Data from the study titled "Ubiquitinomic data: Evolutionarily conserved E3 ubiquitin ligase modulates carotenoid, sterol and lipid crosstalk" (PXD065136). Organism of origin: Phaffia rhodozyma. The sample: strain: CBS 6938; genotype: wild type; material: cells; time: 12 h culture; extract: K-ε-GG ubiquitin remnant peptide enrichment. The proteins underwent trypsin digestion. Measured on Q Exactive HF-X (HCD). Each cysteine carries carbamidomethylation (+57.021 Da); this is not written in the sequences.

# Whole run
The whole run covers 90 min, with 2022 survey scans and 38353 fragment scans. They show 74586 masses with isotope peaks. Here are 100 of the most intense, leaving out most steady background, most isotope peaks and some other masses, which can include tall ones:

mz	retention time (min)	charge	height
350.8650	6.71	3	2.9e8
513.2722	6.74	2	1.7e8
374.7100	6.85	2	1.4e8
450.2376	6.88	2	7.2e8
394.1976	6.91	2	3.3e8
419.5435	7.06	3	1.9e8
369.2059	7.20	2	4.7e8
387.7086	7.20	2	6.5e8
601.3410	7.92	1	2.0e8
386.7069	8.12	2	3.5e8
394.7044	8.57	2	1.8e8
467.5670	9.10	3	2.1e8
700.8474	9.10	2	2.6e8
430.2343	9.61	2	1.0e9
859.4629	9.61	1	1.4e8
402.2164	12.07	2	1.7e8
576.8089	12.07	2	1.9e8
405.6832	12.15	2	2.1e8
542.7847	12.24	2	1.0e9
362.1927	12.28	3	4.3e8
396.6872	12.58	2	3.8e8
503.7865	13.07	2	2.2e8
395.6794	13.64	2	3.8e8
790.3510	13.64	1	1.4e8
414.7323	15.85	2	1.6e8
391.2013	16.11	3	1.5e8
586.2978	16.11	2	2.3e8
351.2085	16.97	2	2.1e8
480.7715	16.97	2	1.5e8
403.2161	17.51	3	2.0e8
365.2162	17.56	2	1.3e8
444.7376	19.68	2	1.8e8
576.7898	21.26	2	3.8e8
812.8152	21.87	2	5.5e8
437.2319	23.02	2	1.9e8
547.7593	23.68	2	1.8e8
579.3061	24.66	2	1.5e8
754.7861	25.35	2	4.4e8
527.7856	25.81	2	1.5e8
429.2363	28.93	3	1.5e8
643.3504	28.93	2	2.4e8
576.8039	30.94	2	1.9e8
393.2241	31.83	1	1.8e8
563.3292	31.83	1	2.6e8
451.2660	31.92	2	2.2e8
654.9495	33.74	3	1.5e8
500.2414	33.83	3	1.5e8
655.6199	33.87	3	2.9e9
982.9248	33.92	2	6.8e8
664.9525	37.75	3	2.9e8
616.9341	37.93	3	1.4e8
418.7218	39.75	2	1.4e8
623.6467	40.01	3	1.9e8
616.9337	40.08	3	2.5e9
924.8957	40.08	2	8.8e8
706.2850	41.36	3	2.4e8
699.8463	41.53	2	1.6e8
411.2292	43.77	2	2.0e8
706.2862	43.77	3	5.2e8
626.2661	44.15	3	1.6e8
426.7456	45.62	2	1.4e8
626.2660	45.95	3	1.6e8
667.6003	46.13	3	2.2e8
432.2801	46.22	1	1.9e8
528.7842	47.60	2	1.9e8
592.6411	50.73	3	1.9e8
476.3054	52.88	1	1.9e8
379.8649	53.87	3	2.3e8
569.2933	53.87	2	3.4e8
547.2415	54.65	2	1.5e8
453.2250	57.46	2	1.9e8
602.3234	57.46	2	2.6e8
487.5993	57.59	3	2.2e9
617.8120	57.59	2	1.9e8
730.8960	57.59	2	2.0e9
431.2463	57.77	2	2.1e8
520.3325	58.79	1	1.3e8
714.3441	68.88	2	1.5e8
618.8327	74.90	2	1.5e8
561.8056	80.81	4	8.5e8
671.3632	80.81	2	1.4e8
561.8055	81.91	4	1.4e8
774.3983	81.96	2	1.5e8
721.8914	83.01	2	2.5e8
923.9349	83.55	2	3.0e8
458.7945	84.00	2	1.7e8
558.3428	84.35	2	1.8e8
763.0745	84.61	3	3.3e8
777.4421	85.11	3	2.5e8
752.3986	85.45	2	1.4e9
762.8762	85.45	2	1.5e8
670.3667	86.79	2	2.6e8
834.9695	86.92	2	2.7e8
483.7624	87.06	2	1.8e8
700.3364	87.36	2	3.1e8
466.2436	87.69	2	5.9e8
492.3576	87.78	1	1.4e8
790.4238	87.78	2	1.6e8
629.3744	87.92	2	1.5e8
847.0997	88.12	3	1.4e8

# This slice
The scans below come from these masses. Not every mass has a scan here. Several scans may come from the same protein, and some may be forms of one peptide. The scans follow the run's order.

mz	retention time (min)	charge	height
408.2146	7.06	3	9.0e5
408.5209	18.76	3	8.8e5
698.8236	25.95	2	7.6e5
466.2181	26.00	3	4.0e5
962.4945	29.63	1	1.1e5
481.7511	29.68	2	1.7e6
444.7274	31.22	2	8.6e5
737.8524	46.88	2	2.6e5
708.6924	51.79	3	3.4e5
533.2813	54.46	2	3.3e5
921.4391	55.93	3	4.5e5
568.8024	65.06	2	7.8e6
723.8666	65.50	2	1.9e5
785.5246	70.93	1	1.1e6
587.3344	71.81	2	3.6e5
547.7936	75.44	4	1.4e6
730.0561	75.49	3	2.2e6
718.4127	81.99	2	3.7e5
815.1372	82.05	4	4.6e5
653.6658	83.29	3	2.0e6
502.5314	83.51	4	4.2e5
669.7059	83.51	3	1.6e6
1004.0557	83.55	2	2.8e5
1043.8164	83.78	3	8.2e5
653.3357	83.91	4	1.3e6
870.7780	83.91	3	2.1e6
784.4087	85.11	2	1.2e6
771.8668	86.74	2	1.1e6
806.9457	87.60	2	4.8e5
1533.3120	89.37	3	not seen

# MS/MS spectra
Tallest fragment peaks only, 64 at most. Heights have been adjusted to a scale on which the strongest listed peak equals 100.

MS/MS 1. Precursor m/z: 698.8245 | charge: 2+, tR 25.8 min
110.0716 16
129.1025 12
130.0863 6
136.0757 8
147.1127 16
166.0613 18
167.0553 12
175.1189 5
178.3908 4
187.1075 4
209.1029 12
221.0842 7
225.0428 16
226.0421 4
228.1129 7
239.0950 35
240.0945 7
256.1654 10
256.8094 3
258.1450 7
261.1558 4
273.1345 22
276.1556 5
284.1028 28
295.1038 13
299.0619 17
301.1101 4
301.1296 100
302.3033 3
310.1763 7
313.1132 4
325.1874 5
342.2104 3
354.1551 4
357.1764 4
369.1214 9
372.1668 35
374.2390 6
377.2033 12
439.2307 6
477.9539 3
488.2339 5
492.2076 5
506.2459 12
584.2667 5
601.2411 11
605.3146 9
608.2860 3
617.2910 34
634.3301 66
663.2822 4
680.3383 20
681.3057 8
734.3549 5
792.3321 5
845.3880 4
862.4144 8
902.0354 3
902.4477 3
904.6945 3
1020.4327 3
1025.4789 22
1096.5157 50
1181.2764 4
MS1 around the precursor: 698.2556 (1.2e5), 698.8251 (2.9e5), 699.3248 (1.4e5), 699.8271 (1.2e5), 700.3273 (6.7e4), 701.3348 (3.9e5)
Proposed sequence: YHAYQEVETEK
Estimated confidence: 0.99
What each peak is: {"b2": 301.13, "y9": 1096.52, "b3": 372.17, "y10++": 617.29, "y8": 1025.48, "a2": 273.13, "y1": 147.11, "imm. H": 110.07, "y1-H2O": 129.10, "y3": 377.20, "int HA": 209.10, "y4": 506.25, "y5": 605.31, "imm. Y": 136.08, "y7": 862.41, "y2-H2O": 258.15, "y1-NH3": 130.09, "y4-H2O": 488.23, "y6": 734.35, "y2": 276.16, "int AYQE": 492.21, "b6": 792.33, "int QEV": 357.18, "b3-H2O": 354.16, "y7-NH3": 845.39, "b5": 663.28, "y10-H2O++": 608.29}

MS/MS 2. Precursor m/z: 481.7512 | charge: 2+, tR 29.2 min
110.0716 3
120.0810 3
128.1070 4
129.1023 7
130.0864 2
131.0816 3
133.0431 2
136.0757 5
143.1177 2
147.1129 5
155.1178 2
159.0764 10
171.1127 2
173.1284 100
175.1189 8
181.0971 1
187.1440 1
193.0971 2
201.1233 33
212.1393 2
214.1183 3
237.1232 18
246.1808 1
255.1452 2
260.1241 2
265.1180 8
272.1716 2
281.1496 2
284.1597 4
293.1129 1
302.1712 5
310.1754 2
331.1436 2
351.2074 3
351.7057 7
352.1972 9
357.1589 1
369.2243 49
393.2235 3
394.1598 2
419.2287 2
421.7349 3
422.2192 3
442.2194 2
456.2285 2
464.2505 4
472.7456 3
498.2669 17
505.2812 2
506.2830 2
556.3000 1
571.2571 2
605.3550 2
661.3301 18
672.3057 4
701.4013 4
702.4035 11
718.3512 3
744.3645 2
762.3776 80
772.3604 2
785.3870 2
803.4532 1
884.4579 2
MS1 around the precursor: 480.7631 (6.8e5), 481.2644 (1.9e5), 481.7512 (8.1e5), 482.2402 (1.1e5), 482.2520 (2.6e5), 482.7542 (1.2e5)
Proposed sequence: TVTYEPPR
Estimated confidence: 0.99
What each peak is: {"a2": 173.13, "y6": 762.38, "y3": 369.22, "b2": 201.12, "int TY-CO": 237.12, "y5": 661.33, "y4": 498.27, "y3-NH3": 352.20, "y1": 175.12, "int TY": 265.12, "b3": 302.17, "imm. Y": 136.08, "b3-H2O": 284.16, "prec-H2O++": 472.75, "y7-H2O++": 422.22, "int TYE": 394.16, "y2-NH3": 255.15, "y6-H2O": 744.36, "y2": 272.17, "int YE": 293.11}

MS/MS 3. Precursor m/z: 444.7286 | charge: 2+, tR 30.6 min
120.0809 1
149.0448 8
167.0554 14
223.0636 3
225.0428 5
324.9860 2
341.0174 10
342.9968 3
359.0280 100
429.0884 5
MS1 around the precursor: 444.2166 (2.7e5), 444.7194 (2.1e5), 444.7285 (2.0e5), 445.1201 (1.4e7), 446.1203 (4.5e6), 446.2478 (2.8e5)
Proposed sequence: AFMNHLR
Estimated confidence: 0.60
Alternative assignments: none of these (prob. 0.40)
What each peak is: {"imm. F": 120.08}

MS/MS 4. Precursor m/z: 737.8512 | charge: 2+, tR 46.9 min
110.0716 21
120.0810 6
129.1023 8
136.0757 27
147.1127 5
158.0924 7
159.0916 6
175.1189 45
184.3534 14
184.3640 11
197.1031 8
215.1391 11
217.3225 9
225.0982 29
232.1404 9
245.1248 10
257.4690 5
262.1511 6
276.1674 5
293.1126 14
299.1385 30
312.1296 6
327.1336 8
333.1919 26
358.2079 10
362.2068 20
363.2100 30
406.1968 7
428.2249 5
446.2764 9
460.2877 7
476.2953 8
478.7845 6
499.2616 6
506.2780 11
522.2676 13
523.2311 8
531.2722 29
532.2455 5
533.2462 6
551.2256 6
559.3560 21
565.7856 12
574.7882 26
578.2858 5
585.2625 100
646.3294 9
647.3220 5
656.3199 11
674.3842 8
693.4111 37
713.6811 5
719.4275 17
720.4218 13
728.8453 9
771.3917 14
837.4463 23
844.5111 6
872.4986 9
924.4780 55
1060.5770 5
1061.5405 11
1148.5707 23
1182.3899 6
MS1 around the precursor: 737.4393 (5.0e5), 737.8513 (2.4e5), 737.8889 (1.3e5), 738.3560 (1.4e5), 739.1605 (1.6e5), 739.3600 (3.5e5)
Proposed sequence: YYSHSYDVAITR
Estimated confidence: 0.99
What each peak is: {"y8": 924.48, "y1": 175.12, "a2": 299.14, "int SH": 225.10, "y9++": 531.27, "imm. Y": 136.08, "y10++": 574.79, "y7": 837.45, "y10": 1148.57, "y5": 559.36, "imm. H": 110.07, "y9-H2O++": 522.27, "y10-H2O++": 565.79, "int IT": 215.14, "y9": 1061.54, "y11++": 656.32, "prec-H2O++": 728.85, "y6": 674.38, "a4": 523.23, "int SH-CO": 197.10, "b2": 327.13, "y1-NH3": 158.09, "y4": 460.29, "int SHS": 312.13, "b4": 551.23, "y2": 276.17}

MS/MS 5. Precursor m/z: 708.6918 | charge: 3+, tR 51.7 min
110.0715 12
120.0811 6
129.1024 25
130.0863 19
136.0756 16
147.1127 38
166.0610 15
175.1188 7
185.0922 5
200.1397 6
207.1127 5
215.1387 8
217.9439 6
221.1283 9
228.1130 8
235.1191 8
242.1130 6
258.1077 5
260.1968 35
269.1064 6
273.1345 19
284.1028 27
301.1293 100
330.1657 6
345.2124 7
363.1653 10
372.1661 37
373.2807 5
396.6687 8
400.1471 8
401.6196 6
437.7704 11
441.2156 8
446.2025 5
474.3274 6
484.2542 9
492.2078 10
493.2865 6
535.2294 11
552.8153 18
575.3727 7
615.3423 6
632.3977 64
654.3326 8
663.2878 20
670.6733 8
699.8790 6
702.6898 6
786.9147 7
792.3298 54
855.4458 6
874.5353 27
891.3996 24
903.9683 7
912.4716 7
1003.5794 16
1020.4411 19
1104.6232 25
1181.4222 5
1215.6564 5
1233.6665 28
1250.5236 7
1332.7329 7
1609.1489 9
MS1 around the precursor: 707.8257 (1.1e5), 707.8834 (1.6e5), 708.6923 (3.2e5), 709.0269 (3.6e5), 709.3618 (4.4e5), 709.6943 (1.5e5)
Compared with scan 1, the neutral mass is about 727.42 Da heavier. Recurring here: scan 1's b2, b3, b5, b6 and y1. Moved by the same mass: that scan's y2 to 1003.58 (y8 here), y3 to 1104.62 (y9 here), y4 to 1233.67 (y10 here), y5 to 1332.73 (y11 here).
Proposed sequence: YHAYQEVETEK[+114.0429]GTTILK
Estimated confidence: 0.99
What each peak is: {"b2": 301.13, "y6": 632.40, "b6": 792.33, "y1": 147.11, "b3": 372.17, "y2": 260.20, "y10": 1233.67, "y7": 874.54, "y9": 1104.62, "y1-H2O": 129.10, "b7": 891.40, "b5": 663.29, "a2": 273.13, "b8": 1020.44, "y1-NH3": 130.09, "y9++": 552.82, "imm. Y": 136.08, "y8": 1003.58, "imm. H": 110.07, "b4": 535.23, "y7++": 437.77, "int AYQE": 492.21, "int AYQ": 363.17, "int TI": 215.14, "y16+++": 654.33, "b6++": 396.67, "y11": 1332.73, "b10": 1250.52, "y5": 575.37, "y13-NH3++": 786.91, "y15++": 912.47, "int VET": 330.17, "y4": 474.33, "y8-H2O++": 493.29, "prec-H2O+++": 702.69, "y3": 373.28, "int QE": 258.11, "y10-H2O": 1215.66, "b7++": 446.20}

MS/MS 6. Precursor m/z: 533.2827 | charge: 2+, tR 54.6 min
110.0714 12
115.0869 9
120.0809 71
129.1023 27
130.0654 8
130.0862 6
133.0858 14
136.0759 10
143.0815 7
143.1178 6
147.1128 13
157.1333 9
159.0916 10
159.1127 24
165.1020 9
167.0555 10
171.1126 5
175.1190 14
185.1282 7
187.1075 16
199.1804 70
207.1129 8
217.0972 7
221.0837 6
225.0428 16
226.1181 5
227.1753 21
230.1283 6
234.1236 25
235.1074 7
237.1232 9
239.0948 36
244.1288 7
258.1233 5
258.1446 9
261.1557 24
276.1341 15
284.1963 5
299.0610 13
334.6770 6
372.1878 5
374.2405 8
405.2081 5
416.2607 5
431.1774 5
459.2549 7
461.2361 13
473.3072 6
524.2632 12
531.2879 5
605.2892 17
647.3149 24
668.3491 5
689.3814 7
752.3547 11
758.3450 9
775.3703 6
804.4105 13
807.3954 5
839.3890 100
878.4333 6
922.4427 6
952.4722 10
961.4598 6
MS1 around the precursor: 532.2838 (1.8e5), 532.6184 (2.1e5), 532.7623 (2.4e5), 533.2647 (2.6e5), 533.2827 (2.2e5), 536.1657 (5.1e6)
Proposed sequence: IISFAETER
Estimated confidence: 0.99
What each peak is: {"y7": 839.39, "imm. F": 120.08, "a2": 199.18, "b2": 227.18, "y5": 605.29, "y1": 175.12, "y6": 752.35, "y8": 952.47, "y3": 405.21, "int AETE": 431.18}

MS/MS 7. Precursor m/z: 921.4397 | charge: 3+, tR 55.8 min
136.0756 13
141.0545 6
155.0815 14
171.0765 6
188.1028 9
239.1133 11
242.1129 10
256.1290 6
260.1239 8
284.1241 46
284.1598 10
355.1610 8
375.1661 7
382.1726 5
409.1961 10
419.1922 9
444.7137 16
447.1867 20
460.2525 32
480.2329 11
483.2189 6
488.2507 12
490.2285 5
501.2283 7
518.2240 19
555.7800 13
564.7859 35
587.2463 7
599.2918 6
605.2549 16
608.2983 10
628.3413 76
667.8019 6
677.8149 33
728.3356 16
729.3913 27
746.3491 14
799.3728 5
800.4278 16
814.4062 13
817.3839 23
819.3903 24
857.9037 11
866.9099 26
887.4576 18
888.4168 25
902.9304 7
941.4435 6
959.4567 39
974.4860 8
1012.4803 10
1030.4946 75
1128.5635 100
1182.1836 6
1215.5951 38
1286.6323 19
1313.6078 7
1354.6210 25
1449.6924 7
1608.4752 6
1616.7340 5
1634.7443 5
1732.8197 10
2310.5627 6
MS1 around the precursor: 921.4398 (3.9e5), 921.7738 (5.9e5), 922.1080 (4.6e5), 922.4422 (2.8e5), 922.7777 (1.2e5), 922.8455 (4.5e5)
Proposed sequence: THFSSSVAAAAPGEYASPGSSATPAPTSR
Estimated confidence: 0.99
What each peak is: {"y12": 1128.56, "y6": 628.34, "b11": 1030.49, "int PGE": 284.12, "b10": 959.46, "y13": 1215.60, "y12++": 564.79, "y4": 460.25, "y7": 729.39, "y18++": 866.91, "b9": 888.42, "b8": 817.38, "int PGEY": 447.19, "int PGEYA": 518.22, "y14": 1286.63, "y9": 887.46, "b9++": 444.71, "b7-H2O": 728.34, "y8": 800.43, "int PGEYAS": 605.25, "int PG": 155.08, "b7": 746.35, "imm. Y": 136.08, "y12-H2O++": 555.78, "b2": 239.11, "y18-H2O++": 857.90, "b10++": 480.23, "int SPG": 242.11, "b8++": 409.20, "y18": 1732.82, "y13++": 608.30, "b11-H2O": 1012.48, "int YASP": 419.19, "y10": 974.49, "int SAT": 260.12, "int APGE": 355.16, "y15": 1449.69, "int PGSSAT": 501.23, "b14": 1313.61, "b10-H2O": 941.44, "y13-H2O++": 599.29, "int ASP": 256.13, "b17-H2O": 1616.73, "b8-H2O": 799.37, "b17": 1634.74}

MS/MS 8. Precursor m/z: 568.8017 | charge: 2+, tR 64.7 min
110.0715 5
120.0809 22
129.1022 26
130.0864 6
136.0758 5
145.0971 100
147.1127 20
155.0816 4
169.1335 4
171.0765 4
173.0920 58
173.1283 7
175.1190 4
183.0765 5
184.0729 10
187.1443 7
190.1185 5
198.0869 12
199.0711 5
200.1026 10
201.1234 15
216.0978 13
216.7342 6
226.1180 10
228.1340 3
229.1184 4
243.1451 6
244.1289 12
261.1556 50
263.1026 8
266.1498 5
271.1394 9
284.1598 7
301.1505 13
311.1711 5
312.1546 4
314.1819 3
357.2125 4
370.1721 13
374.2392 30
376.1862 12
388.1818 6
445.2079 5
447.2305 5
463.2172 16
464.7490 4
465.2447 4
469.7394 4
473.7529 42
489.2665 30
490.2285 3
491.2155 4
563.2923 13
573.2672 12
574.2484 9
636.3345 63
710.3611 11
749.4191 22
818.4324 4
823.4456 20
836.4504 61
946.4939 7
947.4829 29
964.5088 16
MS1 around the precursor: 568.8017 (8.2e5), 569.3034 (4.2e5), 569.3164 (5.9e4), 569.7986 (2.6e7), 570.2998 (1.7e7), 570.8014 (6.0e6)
Proposed sequence: TAQSIFDINK
Estimated confidence: 0.99
What each peak is: {"a2": 145.10, "y5": 636.33, "y7": 836.45, "b2": 173.09, "y2": 261.16, "y8-H2O++": 473.75, "y4": 489.27, "y3": 374.24, "y8-NH3": 947.48, "y1-H2O": 129.10, "y6": 749.42, "imm. F": 120.08, "y1": 147.11, "y8": 964.51, "int SIFD": 463.22, "int SI": 201.12, "b3": 301.15, "int QS": 216.10, "b4-H2O": 370.17, "int IFD": 376.19, "int QS-H2O": 198.09, "y2-NH3": 244.13, "int AQ": 200.10, "int FD": 263.10, "int SI-CO": 173.13, "y8-H2O": 946.49, "b4": 388.18, "y1-NH3": 130.09, "y2-H2O": 243.15, "b2-H2O": 155.08, "y7-H2O": 818.43, "int DI": 229.12, "y3-NH3": 357.21, "int FDIN": 490.23, "int IN": 228.13}

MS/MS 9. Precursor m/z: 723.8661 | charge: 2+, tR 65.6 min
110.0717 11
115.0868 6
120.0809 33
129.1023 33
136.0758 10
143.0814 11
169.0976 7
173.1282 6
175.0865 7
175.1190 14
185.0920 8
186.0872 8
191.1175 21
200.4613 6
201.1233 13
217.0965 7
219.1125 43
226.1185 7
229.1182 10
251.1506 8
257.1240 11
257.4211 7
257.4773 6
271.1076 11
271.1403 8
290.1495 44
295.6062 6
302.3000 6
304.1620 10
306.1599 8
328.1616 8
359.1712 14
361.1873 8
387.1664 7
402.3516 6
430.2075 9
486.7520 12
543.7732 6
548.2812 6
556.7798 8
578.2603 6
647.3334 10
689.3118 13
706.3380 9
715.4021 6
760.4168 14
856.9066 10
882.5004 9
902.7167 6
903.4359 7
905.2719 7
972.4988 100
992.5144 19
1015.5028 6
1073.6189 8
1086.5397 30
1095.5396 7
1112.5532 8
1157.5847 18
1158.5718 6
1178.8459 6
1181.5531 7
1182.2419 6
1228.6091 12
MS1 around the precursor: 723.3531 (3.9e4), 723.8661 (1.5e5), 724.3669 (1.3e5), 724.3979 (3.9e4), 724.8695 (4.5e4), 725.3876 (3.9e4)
Proposed sequence: FAAANPDLTLEER
Estimated confidence: 0.99
What each peak is: {"y8": 972.50, "b3": 290.15, "b2": 219.11, "imm. F": 120.08, "y9": 1086.54, "a2": 191.12, "y10": 1157.58, "y1": 175.12, "y6": 760.42, "int DL-CO": 201.12, "y11": 1228.61, "y8++": 486.75, "int AA": 143.08, "int AAN": 257.12, "int DL": 229.12, "y2": 304.16, "y5": 647.33, "b4": 361.19, "int AN": 186.09, "int AAAN": 328.16, "int AA-CO": 115.09, "y9++": 543.77}

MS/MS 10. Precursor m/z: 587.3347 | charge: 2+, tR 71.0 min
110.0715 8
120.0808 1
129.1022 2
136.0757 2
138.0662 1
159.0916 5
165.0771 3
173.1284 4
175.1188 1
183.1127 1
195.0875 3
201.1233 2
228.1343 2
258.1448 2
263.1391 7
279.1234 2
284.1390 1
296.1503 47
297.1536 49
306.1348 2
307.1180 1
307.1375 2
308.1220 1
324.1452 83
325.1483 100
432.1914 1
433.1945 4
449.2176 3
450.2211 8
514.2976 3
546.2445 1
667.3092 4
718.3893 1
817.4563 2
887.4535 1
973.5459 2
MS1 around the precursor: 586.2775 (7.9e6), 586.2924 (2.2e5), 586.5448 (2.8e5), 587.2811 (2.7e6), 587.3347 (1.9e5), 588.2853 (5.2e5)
Proposed sequence: TVGVVGFPNVGK
Estimated confidence: 0.80
Alternative assignments: none of these (prob. 0.20)
What each peak is: {"a2": 173.13, "y5": 514.30, "y1-H2O": 129.10, "b2": 201.12, "b3": 258.14, "y8": 817.46, "y10": 973.55, "y7": 718.39, "b2-H2O": 183.11, "imm. F": 120.08}

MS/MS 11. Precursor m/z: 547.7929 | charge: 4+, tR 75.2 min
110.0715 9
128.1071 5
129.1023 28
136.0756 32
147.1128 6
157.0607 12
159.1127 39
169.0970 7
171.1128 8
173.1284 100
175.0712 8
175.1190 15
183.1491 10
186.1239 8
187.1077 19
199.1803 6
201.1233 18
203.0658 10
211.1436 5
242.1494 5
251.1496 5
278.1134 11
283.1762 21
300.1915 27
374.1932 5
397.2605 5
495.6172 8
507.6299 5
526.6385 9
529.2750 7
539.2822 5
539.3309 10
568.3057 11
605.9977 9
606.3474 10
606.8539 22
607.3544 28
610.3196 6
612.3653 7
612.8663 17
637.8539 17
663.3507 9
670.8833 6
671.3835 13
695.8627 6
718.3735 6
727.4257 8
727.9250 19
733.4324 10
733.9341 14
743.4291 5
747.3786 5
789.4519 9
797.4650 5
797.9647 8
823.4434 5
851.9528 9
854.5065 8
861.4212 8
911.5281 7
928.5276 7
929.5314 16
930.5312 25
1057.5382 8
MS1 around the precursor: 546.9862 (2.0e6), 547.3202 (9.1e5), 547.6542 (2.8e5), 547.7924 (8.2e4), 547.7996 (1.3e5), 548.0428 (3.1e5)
Proposed sequence: SIGDLGPLHLQPVNHAYQTK
Estimated confidence: 0.99
What each peak is: {"a2": 173.13, "imm. Y": 136.08, "y1-H2O": 129.10, "b2": 201.12, "y15+++": 568.31, "y15++": 851.95, "y18+++": 663.35, "imm. H": 110.07, "y16+++": 606.00, "y9": 1057.54, "y7": 861.42, "y9++": 529.28, "y1": 147.11, "y12++": 718.37, "y5": 610.32, "y6": 747.38, "y4": 539.28, "y14++": 823.44, "y6++": 374.19}

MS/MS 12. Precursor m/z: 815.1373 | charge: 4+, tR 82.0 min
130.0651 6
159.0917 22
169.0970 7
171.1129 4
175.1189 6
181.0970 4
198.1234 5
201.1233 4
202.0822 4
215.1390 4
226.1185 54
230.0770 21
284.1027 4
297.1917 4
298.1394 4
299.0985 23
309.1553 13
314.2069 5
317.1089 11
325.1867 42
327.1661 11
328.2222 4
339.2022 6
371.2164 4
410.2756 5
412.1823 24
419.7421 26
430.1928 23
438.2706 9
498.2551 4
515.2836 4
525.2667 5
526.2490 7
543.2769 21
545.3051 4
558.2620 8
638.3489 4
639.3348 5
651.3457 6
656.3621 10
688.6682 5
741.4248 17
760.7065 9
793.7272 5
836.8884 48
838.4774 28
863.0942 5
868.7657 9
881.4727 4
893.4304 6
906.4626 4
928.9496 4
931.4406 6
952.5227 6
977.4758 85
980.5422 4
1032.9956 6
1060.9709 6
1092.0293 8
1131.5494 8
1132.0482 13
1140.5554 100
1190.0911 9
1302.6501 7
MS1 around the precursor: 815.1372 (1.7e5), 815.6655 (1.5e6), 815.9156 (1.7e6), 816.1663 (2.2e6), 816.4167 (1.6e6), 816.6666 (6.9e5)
Proposed sequence: K[+114.0429]AAAGDEKGWYSNPTENDAWNPPVALADR
Estimated confidence: 0.60
Alternative assignments: none of these (prob. 0.40)
What each peak is: {"b15-H2O++": 836.89, "y8": 838.48, "y8++": 419.74, "int GDEK": 430.19, "imm. W": 159.09, "y7": 741.42, "int NPP": 309.16, "y9": 952.52, "y17-H2O++": 931.44, "y1": 175.12, "y5": 545.31, "y7++": 371.22, "y3++": 181.10}

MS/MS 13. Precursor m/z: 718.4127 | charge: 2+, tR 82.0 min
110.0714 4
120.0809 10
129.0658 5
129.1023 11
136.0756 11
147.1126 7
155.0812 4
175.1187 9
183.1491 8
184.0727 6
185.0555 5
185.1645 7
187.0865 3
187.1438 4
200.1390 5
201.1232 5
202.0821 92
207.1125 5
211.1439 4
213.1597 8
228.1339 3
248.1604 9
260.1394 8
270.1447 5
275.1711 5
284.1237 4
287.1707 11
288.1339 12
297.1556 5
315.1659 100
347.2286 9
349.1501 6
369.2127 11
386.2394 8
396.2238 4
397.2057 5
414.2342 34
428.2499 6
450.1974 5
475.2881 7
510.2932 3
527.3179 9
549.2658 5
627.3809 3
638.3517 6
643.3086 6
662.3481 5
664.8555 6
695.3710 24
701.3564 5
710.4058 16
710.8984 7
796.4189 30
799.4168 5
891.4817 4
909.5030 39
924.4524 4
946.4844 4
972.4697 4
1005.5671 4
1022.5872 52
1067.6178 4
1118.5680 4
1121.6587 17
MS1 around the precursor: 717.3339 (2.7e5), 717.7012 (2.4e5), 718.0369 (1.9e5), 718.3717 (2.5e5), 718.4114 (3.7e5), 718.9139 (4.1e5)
Proposed sequence: SNLVILTGYQVTK
Estimated confidence: 0.99
What each peak is: {"b3": 315.17, "b2": 202.08, "y9": 1022.59, "y8": 909.50, "b4": 414.23, "y7": 796.42, "y6": 695.37, "y10": 1121.66, "imm. Y": 136.08, "y1-H2O": 129.10, "a3": 287.17, "b5": 527.32, "y3": 347.23, "y2": 248.16, "a4": 386.24, "int LV": 213.16, "int LV-CO": 185.16, "y4": 475.29, "y1": 147.11, "y5": 638.35, "b2-H2O": 184.07, "int GYQ": 349.15, "b3-H2O": 297.16, "b4-NH3": 397.21, "b2-NH3": 185.06, "int TGYQ": 450.20, "int VT": 201.12, "int NL-CO": 200.14, "b4-H2O": 396.22, "y9-NH3": 1005.57, "int NL": 228.13, "b5-NH3": 510.29}

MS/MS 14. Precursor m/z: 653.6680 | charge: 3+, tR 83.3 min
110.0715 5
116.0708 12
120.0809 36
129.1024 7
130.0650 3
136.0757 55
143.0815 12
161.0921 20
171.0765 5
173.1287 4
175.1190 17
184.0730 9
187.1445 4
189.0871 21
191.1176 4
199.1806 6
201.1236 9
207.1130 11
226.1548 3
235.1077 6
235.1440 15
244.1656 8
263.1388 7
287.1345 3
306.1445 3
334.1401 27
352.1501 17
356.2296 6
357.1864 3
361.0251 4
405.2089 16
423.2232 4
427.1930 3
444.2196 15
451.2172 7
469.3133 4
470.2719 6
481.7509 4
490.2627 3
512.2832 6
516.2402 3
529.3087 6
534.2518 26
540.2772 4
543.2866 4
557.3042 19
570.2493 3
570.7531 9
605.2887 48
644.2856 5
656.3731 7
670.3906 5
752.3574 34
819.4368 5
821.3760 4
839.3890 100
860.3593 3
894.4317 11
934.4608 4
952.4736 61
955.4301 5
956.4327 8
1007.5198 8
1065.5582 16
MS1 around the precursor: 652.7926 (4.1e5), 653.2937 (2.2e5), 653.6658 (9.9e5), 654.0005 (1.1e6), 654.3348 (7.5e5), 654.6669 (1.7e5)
Compared with scan 6, the neutral mass is about 893.43 Da heavier. Shared peaks include that scan's y1, y3, y5, y6, y7 and y8.
Proposed sequence: STYVSNK[+114.0429]IISFAETER
Estimated confidence: 0.99
What each peak is: {"y7": 839.39, "y8": 952.47, "imm. Y": 136.08, "y5": 605.29, "imm. F": 120.08, "y6": 752.36, "b3-H2O": 334.14, "y4": 534.25, "b2": 189.09, "a2": 161.09, "int SNK[+114.0429]I": 557.30, "y1": 175.12, "b3": 352.15, "y3": 405.21, "y9": 1065.56, "int YV-CO": 235.14, "int SNK[+114.0429]": 444.22, "b7": 894.43, "int SF-CO": 207.11, "int IS": 201.12, "b8": 1007.52, "int YV": 263.14, "b4": 451.22, "int NK[+114.0429]I": 470.27, "int K[+114.0429]I": 356.23, "int SF": 235.11, "b2-H2O": 171.08, "y7-H2O": 821.38, "int IS-CO": 173.13, "a4": 423.22, "int VSNK[+114.0429]": 543.29, "int K[+114.0429]II": 469.31, "y8-H2O": 934.46, "int NK[+114.0429]": 357.19, "int SFA": 306.14, "y2-NH3": 287.13, "y4-H2O": 516.24}

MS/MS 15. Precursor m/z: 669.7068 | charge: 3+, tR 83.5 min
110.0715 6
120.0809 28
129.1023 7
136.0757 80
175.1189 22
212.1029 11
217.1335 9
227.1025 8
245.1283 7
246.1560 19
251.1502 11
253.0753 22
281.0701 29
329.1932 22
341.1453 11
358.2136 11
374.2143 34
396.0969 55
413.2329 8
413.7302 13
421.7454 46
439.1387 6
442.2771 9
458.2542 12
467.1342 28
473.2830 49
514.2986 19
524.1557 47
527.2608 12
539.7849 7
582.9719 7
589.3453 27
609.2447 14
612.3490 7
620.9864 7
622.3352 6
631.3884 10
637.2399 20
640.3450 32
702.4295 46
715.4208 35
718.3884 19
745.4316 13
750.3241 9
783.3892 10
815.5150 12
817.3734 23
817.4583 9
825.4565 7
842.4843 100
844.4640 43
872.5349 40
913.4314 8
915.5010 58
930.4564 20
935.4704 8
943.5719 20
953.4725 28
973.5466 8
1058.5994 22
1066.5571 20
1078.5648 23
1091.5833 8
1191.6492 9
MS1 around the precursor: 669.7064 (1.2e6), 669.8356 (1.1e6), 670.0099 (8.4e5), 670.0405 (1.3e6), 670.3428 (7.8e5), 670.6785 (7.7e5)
Proposed sequence: HLPTGQSLTVGVVGFPNVGK
Estimated confidence: 0.90
What each peak is: {"imm. F": 120.08, "y7": 718.39, "y5": 514.30, "b2": 251.15, "y8": 817.46, "b11": 1091.58, "y10": 973.55, "y1-H2O": 129.10, "imm. H": 110.07}

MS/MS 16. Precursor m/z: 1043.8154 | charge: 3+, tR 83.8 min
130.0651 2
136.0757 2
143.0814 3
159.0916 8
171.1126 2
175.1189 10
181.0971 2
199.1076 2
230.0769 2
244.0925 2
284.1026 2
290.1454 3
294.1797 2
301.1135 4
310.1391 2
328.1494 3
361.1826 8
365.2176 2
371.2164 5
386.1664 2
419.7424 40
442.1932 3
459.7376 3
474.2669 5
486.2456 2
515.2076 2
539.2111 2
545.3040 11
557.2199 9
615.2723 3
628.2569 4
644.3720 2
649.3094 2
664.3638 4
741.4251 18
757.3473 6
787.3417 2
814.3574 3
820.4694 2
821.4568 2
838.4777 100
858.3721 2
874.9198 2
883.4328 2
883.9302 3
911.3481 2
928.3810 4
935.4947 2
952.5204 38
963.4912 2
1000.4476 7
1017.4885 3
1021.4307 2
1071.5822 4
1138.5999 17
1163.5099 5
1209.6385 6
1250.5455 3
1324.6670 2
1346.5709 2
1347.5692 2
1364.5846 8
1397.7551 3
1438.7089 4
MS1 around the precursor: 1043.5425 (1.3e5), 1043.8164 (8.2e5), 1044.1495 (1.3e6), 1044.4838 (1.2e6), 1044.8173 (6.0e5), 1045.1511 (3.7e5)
Proposed sequence: AAAGDEK[+114.0429]GWYSNPTENDAWNPPVALADR
Estimated confidence: 0.99
What each peak is: {"y8": 838.48, "y8++": 419.74, "y9": 952.52, "y7": 741.43, "y10": 1138.60, "y5": 545.30, "y1": 175.12, "int PTEND": 557.22, "y3": 361.18, "imm. W": 159.09, "b12": 1364.58, "b9": 1000.45, "y11": 1209.64, "b7": 757.35, "b10": 1163.51, "y4": 474.27, "y7++": 371.22, "y13": 1438.71, "int PTENDA": 628.26, "int NDA": 301.11, "int NPTE": 442.19, "b2": 143.08, "b11": 1250.55, "y2": 290.15, "int PTE": 328.15, "y16++ iso1": 883.93, "y8-NH3": 821.46, "y12": 1324.67, "imm. Y": 136.08, "int PT": 199.11, "b12-NH3": 1347.57, "y6": 644.37, "b12-H2O": 1346.57, "int PPV": 294.18, "int PPVA": 365.22, "int PTE-H2O": 310.14, "y16++": 883.43, "y16-NH3++": 874.92, "y3++": 181.10, "b6": 515.21, "int EN": 244.09, "y9-NH3": 935.49, "int ND": 230.08, "b5": 386.17, "y8-H2O": 820.47, "int VA": 171.11, "int K[+114.0429]GW": 486.25, "int K[+114.0429]GWY": 649.31}

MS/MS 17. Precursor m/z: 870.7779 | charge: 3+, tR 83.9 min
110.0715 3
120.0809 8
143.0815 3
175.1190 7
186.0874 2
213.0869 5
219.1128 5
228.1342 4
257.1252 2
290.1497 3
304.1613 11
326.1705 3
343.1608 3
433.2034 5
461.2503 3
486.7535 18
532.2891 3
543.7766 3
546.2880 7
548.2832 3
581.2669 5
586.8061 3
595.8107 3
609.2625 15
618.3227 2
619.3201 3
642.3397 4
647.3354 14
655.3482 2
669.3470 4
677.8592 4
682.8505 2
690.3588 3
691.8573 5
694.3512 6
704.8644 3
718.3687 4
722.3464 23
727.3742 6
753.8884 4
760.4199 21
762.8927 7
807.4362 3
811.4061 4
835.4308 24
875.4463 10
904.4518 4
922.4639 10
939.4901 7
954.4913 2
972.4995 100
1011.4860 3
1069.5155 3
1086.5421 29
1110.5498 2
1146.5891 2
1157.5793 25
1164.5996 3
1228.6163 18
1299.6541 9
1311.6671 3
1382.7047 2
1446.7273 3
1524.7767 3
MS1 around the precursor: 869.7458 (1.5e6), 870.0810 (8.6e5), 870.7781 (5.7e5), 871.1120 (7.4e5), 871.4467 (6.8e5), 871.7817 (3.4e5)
Relative to scan 9, the neutral mass is about 1163.59 Da heavier. The peaks in common include scan 9's y5, y6, y8, y8++, y9, y9++, y10 and y11. Shifted by that mass: that scan's b2 to 1382.70 (b11 here), b4 to 1524.78 (b13 here).
Proposed sequence: LNDEHILSK[+114.0429]FAAANPDLTLEER
Estimated confidence: 0.99
What each peak is: {"y8": 972.50, "y9": 1086.54, "y10": 1157.58, "b7": 835.43, "b6": 722.35, "y6": 760.42, "y11": 1228.62, "y8++": 486.75, "b5": 609.26, "y5": 647.34, "y2": 304.16, "y7": 875.45, "b8": 922.46, "y12": 1299.65, "imm. F": 120.08, "y4": 546.29, "b13++": 762.89, "y1": 175.12, "b12++": 727.37, "a6": 694.35, "b11++": 691.86, "int PD": 213.09, "y3": 433.20, "a5": 581.27, "int FA": 219.11, "b12-H2O++": 718.37, "b2": 228.13, "int PDLTLE": 669.35, "b14-NH3++": 811.41, "b13-H2O++": 753.89, "b8-H2O": 904.45, "b9": 1164.60, "b3": 343.16, "y13": 1446.73, "int AA": 143.08, "b10": 1311.67, "int SK[+114.0429]FA": 548.28, "int FAA": 290.15, "y9-NH3": 1069.52, "int K[+114.0429]FA": 461.25, "a7": 807.44, "y9++": 543.78, "imm. H": 110.07, "int K[+114.0429]FAA": 532.29, "b13": 1524.78, "int PDL": 326.17, "int AN": 186.09, "int AAN": 257.13, "b11": 1382.70, "y8-H2O": 954.49, "b11-H2O++": 682.85, "b9-H2O": 1146.59}

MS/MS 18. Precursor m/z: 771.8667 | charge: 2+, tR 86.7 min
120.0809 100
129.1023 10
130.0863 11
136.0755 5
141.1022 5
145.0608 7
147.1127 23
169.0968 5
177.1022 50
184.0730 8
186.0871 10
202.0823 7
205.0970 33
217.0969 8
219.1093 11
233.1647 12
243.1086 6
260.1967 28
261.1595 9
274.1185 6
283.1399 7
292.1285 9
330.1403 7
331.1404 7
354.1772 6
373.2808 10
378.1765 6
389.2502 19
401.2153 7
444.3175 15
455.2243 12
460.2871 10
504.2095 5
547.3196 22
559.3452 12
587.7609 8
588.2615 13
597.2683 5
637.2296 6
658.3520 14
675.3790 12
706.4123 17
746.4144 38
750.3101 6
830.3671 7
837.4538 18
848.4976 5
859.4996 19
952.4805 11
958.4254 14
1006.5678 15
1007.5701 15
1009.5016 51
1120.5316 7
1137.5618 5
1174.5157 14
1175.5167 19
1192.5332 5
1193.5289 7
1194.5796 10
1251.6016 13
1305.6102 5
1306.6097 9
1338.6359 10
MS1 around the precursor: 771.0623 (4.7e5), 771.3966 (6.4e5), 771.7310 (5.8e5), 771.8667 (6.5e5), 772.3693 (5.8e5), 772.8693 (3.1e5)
Proposed sequence: GFSGGQGDMFDAILK
Estimated confidence: 0.99
What each peak is: {"imm. F": 120.08, "y9": 1009.50, "a2": 177.10, "b2": 205.10, "y2": 260.20, "y1": 147.11, "y7": 837.45, "y6": 706.41, "y4": 444.32, "y12": 1251.60, "y5": 559.35, "y8": 952.48, "y1-NH3": 130.09, "y1-H2O": 129.10, "y11": 1194.58, "int GQ": 186.09, "y3": 373.28, "y13": 1338.64, "b3": 292.13, "int SGG-H2O": 184.07, "b4-H2O": 331.14, "int SGGQ": 330.14, "y10-NH3": 1120.53, "int SG": 145.06, "int SGG": 202.08, "int GGQ": 243.11, "b3-H2O": 274.12, "y10": 1137.56}

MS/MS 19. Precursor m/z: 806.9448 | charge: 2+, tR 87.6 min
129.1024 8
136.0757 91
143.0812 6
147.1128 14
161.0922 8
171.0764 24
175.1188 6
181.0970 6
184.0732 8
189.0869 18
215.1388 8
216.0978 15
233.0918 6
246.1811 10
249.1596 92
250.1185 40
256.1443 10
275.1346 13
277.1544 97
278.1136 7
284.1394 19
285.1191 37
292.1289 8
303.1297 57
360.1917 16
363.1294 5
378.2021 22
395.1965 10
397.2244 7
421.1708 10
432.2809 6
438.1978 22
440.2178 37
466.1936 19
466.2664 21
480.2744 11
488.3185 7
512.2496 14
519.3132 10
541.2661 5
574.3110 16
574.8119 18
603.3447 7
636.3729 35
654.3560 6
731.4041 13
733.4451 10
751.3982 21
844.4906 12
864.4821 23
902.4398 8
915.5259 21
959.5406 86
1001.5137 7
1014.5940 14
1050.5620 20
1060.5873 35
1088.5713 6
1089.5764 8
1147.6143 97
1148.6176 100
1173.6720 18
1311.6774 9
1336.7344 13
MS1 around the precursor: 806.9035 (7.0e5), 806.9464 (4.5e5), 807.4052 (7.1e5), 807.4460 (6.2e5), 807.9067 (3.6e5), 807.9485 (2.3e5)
Proposed sequence: YLYLTPETLSTLAK
Estimated confidence: 0.99
What each peak is: {"b2": 277.15, "a2": 249.16, "imm. Y": 136.08, "y9": 959.54, "b3": 440.22, "y10": 1060.59, "int YLT": 378.20, "b6": 751.40, "y11": 1173.67, "int YLT-H2O": 360.19, "y1": 147.11, "y12": 1336.73, "y9++": 480.27, "y5": 519.31, "y7": 733.45, "y1-H2O": 129.10, "b5": 654.36, "y4": 432.28}
Probable second peptide in the scan: STNYPWLDGLGYVK, charge 2, m/z 806.90; its peaks: b2 189.09, y2 246.18, b3 303.13, b4 466.19, y4 466.27, y6 636.37, y8 864.48, y9 1050.56, y10 1147.61

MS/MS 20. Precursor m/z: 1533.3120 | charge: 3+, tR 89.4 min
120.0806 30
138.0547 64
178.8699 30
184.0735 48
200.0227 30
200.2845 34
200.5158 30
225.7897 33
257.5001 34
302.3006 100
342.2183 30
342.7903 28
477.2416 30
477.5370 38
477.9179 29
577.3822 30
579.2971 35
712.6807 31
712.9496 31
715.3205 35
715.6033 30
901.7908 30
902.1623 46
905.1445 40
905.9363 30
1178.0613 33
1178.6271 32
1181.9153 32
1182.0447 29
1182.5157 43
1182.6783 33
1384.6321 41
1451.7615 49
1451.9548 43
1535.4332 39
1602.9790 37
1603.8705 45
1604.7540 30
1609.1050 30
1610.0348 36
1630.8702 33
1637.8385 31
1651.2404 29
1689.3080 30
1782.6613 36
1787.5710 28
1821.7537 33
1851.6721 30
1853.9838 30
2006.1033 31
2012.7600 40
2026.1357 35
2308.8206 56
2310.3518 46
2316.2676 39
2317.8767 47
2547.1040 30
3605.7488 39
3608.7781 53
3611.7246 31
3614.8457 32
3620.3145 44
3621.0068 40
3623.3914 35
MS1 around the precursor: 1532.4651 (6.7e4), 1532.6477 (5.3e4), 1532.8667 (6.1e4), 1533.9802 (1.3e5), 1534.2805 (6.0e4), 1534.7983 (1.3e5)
Proposed sequence: no reliable match

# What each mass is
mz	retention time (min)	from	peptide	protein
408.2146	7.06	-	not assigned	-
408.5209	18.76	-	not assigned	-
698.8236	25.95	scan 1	YHAYQEVETEK	Acetyl CoA carboxylase (A0A0F7SL53)
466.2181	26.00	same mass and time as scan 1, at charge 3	YHAYQEVETEK	Acetyl CoA carboxylase (A0A0F7SL53)
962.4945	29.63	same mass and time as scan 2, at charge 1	TVTYEPPR	Acetyl CoA carboxylase (A0A0F7SL53)
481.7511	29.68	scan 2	TVTYEPPR	Acetyl CoA carboxylase (A0A0F7SL53)
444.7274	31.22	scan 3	AFMNHLR (uncertain)	GTPase (A0A0F7SQU3), if the peptide is right
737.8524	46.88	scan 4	YYSHSYDVAITR	Glucose dehydrogenase/choline dehydrogenase/mandelonitrile lyase (GMC oxidoreductase family) (A0A0F7SQV9)
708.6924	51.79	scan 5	YHAYQEVETEK[+114.0429]GTTILK	Acetyl CoA carboxylase (A0A0F7SL53)
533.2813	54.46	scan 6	IISFAETER	Acetyl CoA carboxylase (A0A0F7SL53)
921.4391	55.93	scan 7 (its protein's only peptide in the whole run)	THFSSSVAAAAPGEYASPGSSATPAPTSR	Formin, GTPase-binding domain (A0A0F7SU35) (rests on one peptide)
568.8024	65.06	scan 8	TAQSIFDINK	Acetyl CoA carboxylase (A0A0F7SL53)
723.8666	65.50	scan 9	FAAANPDLTLEER	Acetyl CoA carboxylase (A0A0F7SL53)
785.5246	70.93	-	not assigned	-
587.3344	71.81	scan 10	TVGVVGFPNVGK (uncertain)	GTPase (A0A0F7SQU3), if the peptide is right
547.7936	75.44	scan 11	SIGDLGPLHLQPVNHAYQTK	Acetyl CoA carboxylase (A0A0F7SL53)
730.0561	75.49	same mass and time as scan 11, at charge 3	SIGDLGPLHLQPVNHAYQTK	Acetyl CoA carboxylase (A0A0F7SL53)
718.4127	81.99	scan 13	SNLVILTGYQVTK	Glucose dehydrogenase/choline dehydrogenase/mandelonitrile lyase (GMC oxidoreductase family) (A0A0F7SQV9)
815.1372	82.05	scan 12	K[+114.0429]AAAGDEKGWYSNPTENDAWNPPVALADR (uncertain)	Glucose dehydrogenase/choline dehydrogenase/mandelonitrile lyase (GMC oxidoreductase family) (A0A0F7SQV9), if the peptide is right
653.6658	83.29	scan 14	STYVSNK[+114.0429]IISFAETER	Acetyl CoA carboxylase (A0A0F7SL53)
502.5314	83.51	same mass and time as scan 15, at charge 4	HLPTGQSLTVGVVGFPNVGK	GTPase (A0A0F7SQU3)
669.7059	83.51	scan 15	HLPTGQSLTVGVVGFPNVGK	GTPase (A0A0F7SQU3)
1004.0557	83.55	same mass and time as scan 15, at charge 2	HLPTGQSLTVGVVGFPNVGK	GTPase (A0A0F7SQU3)
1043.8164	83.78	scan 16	AAAGDEK[+114.0429]GWYSNPTENDAWNPPVALADR	Glucose dehydrogenase/choline dehydrogenase/mandelonitrile lyase (GMC oxidoreductase family) (A0A0F7SQV9)
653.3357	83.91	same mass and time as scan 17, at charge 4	LNDEHILSK[+114.0429]FAAANPDLTLEER	Acetyl CoA carboxylase (A0A0F7SL53)
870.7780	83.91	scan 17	LNDEHILSK[+114.0429]FAAANPDLTLEER	Acetyl CoA carboxylase (A0A0F7SL53)
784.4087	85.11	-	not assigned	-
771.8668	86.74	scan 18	GFSGGQGDMFDAILK	Acetyl CoA carboxylase (A0A0F7SL53)
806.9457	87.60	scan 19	YLYLTPETLSTLAK	Acetyl CoA carboxylase (A0A0F7SL53)
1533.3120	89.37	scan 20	not assigned	-

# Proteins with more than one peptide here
- Scans 1, 2, 5, 6, 8, 9, 11, 14, 17, 18 and 19: 11 peptides of Acetyl CoA carboxylase (A0A0F7SL53, Phaffia rhodozyma). These scans cover residues 1439-1475, 1643-1656, 1817-1824, 1916-1925, 1938-1952, 2112-2133 and 2171-2186 of its 2214 residues.
- Scans 4, 13 and 16: 3 peptides of Glucose dehydrogenase/choline dehydrogenase/mandelonitrile lyase (GMC oxidoreductase family) (A0A0F7SQV9, Phaffia rhodozyma). These scans cover residues 286-298, 539-550 and 742-769 of its 854 residues. Scan 12 may belong here too.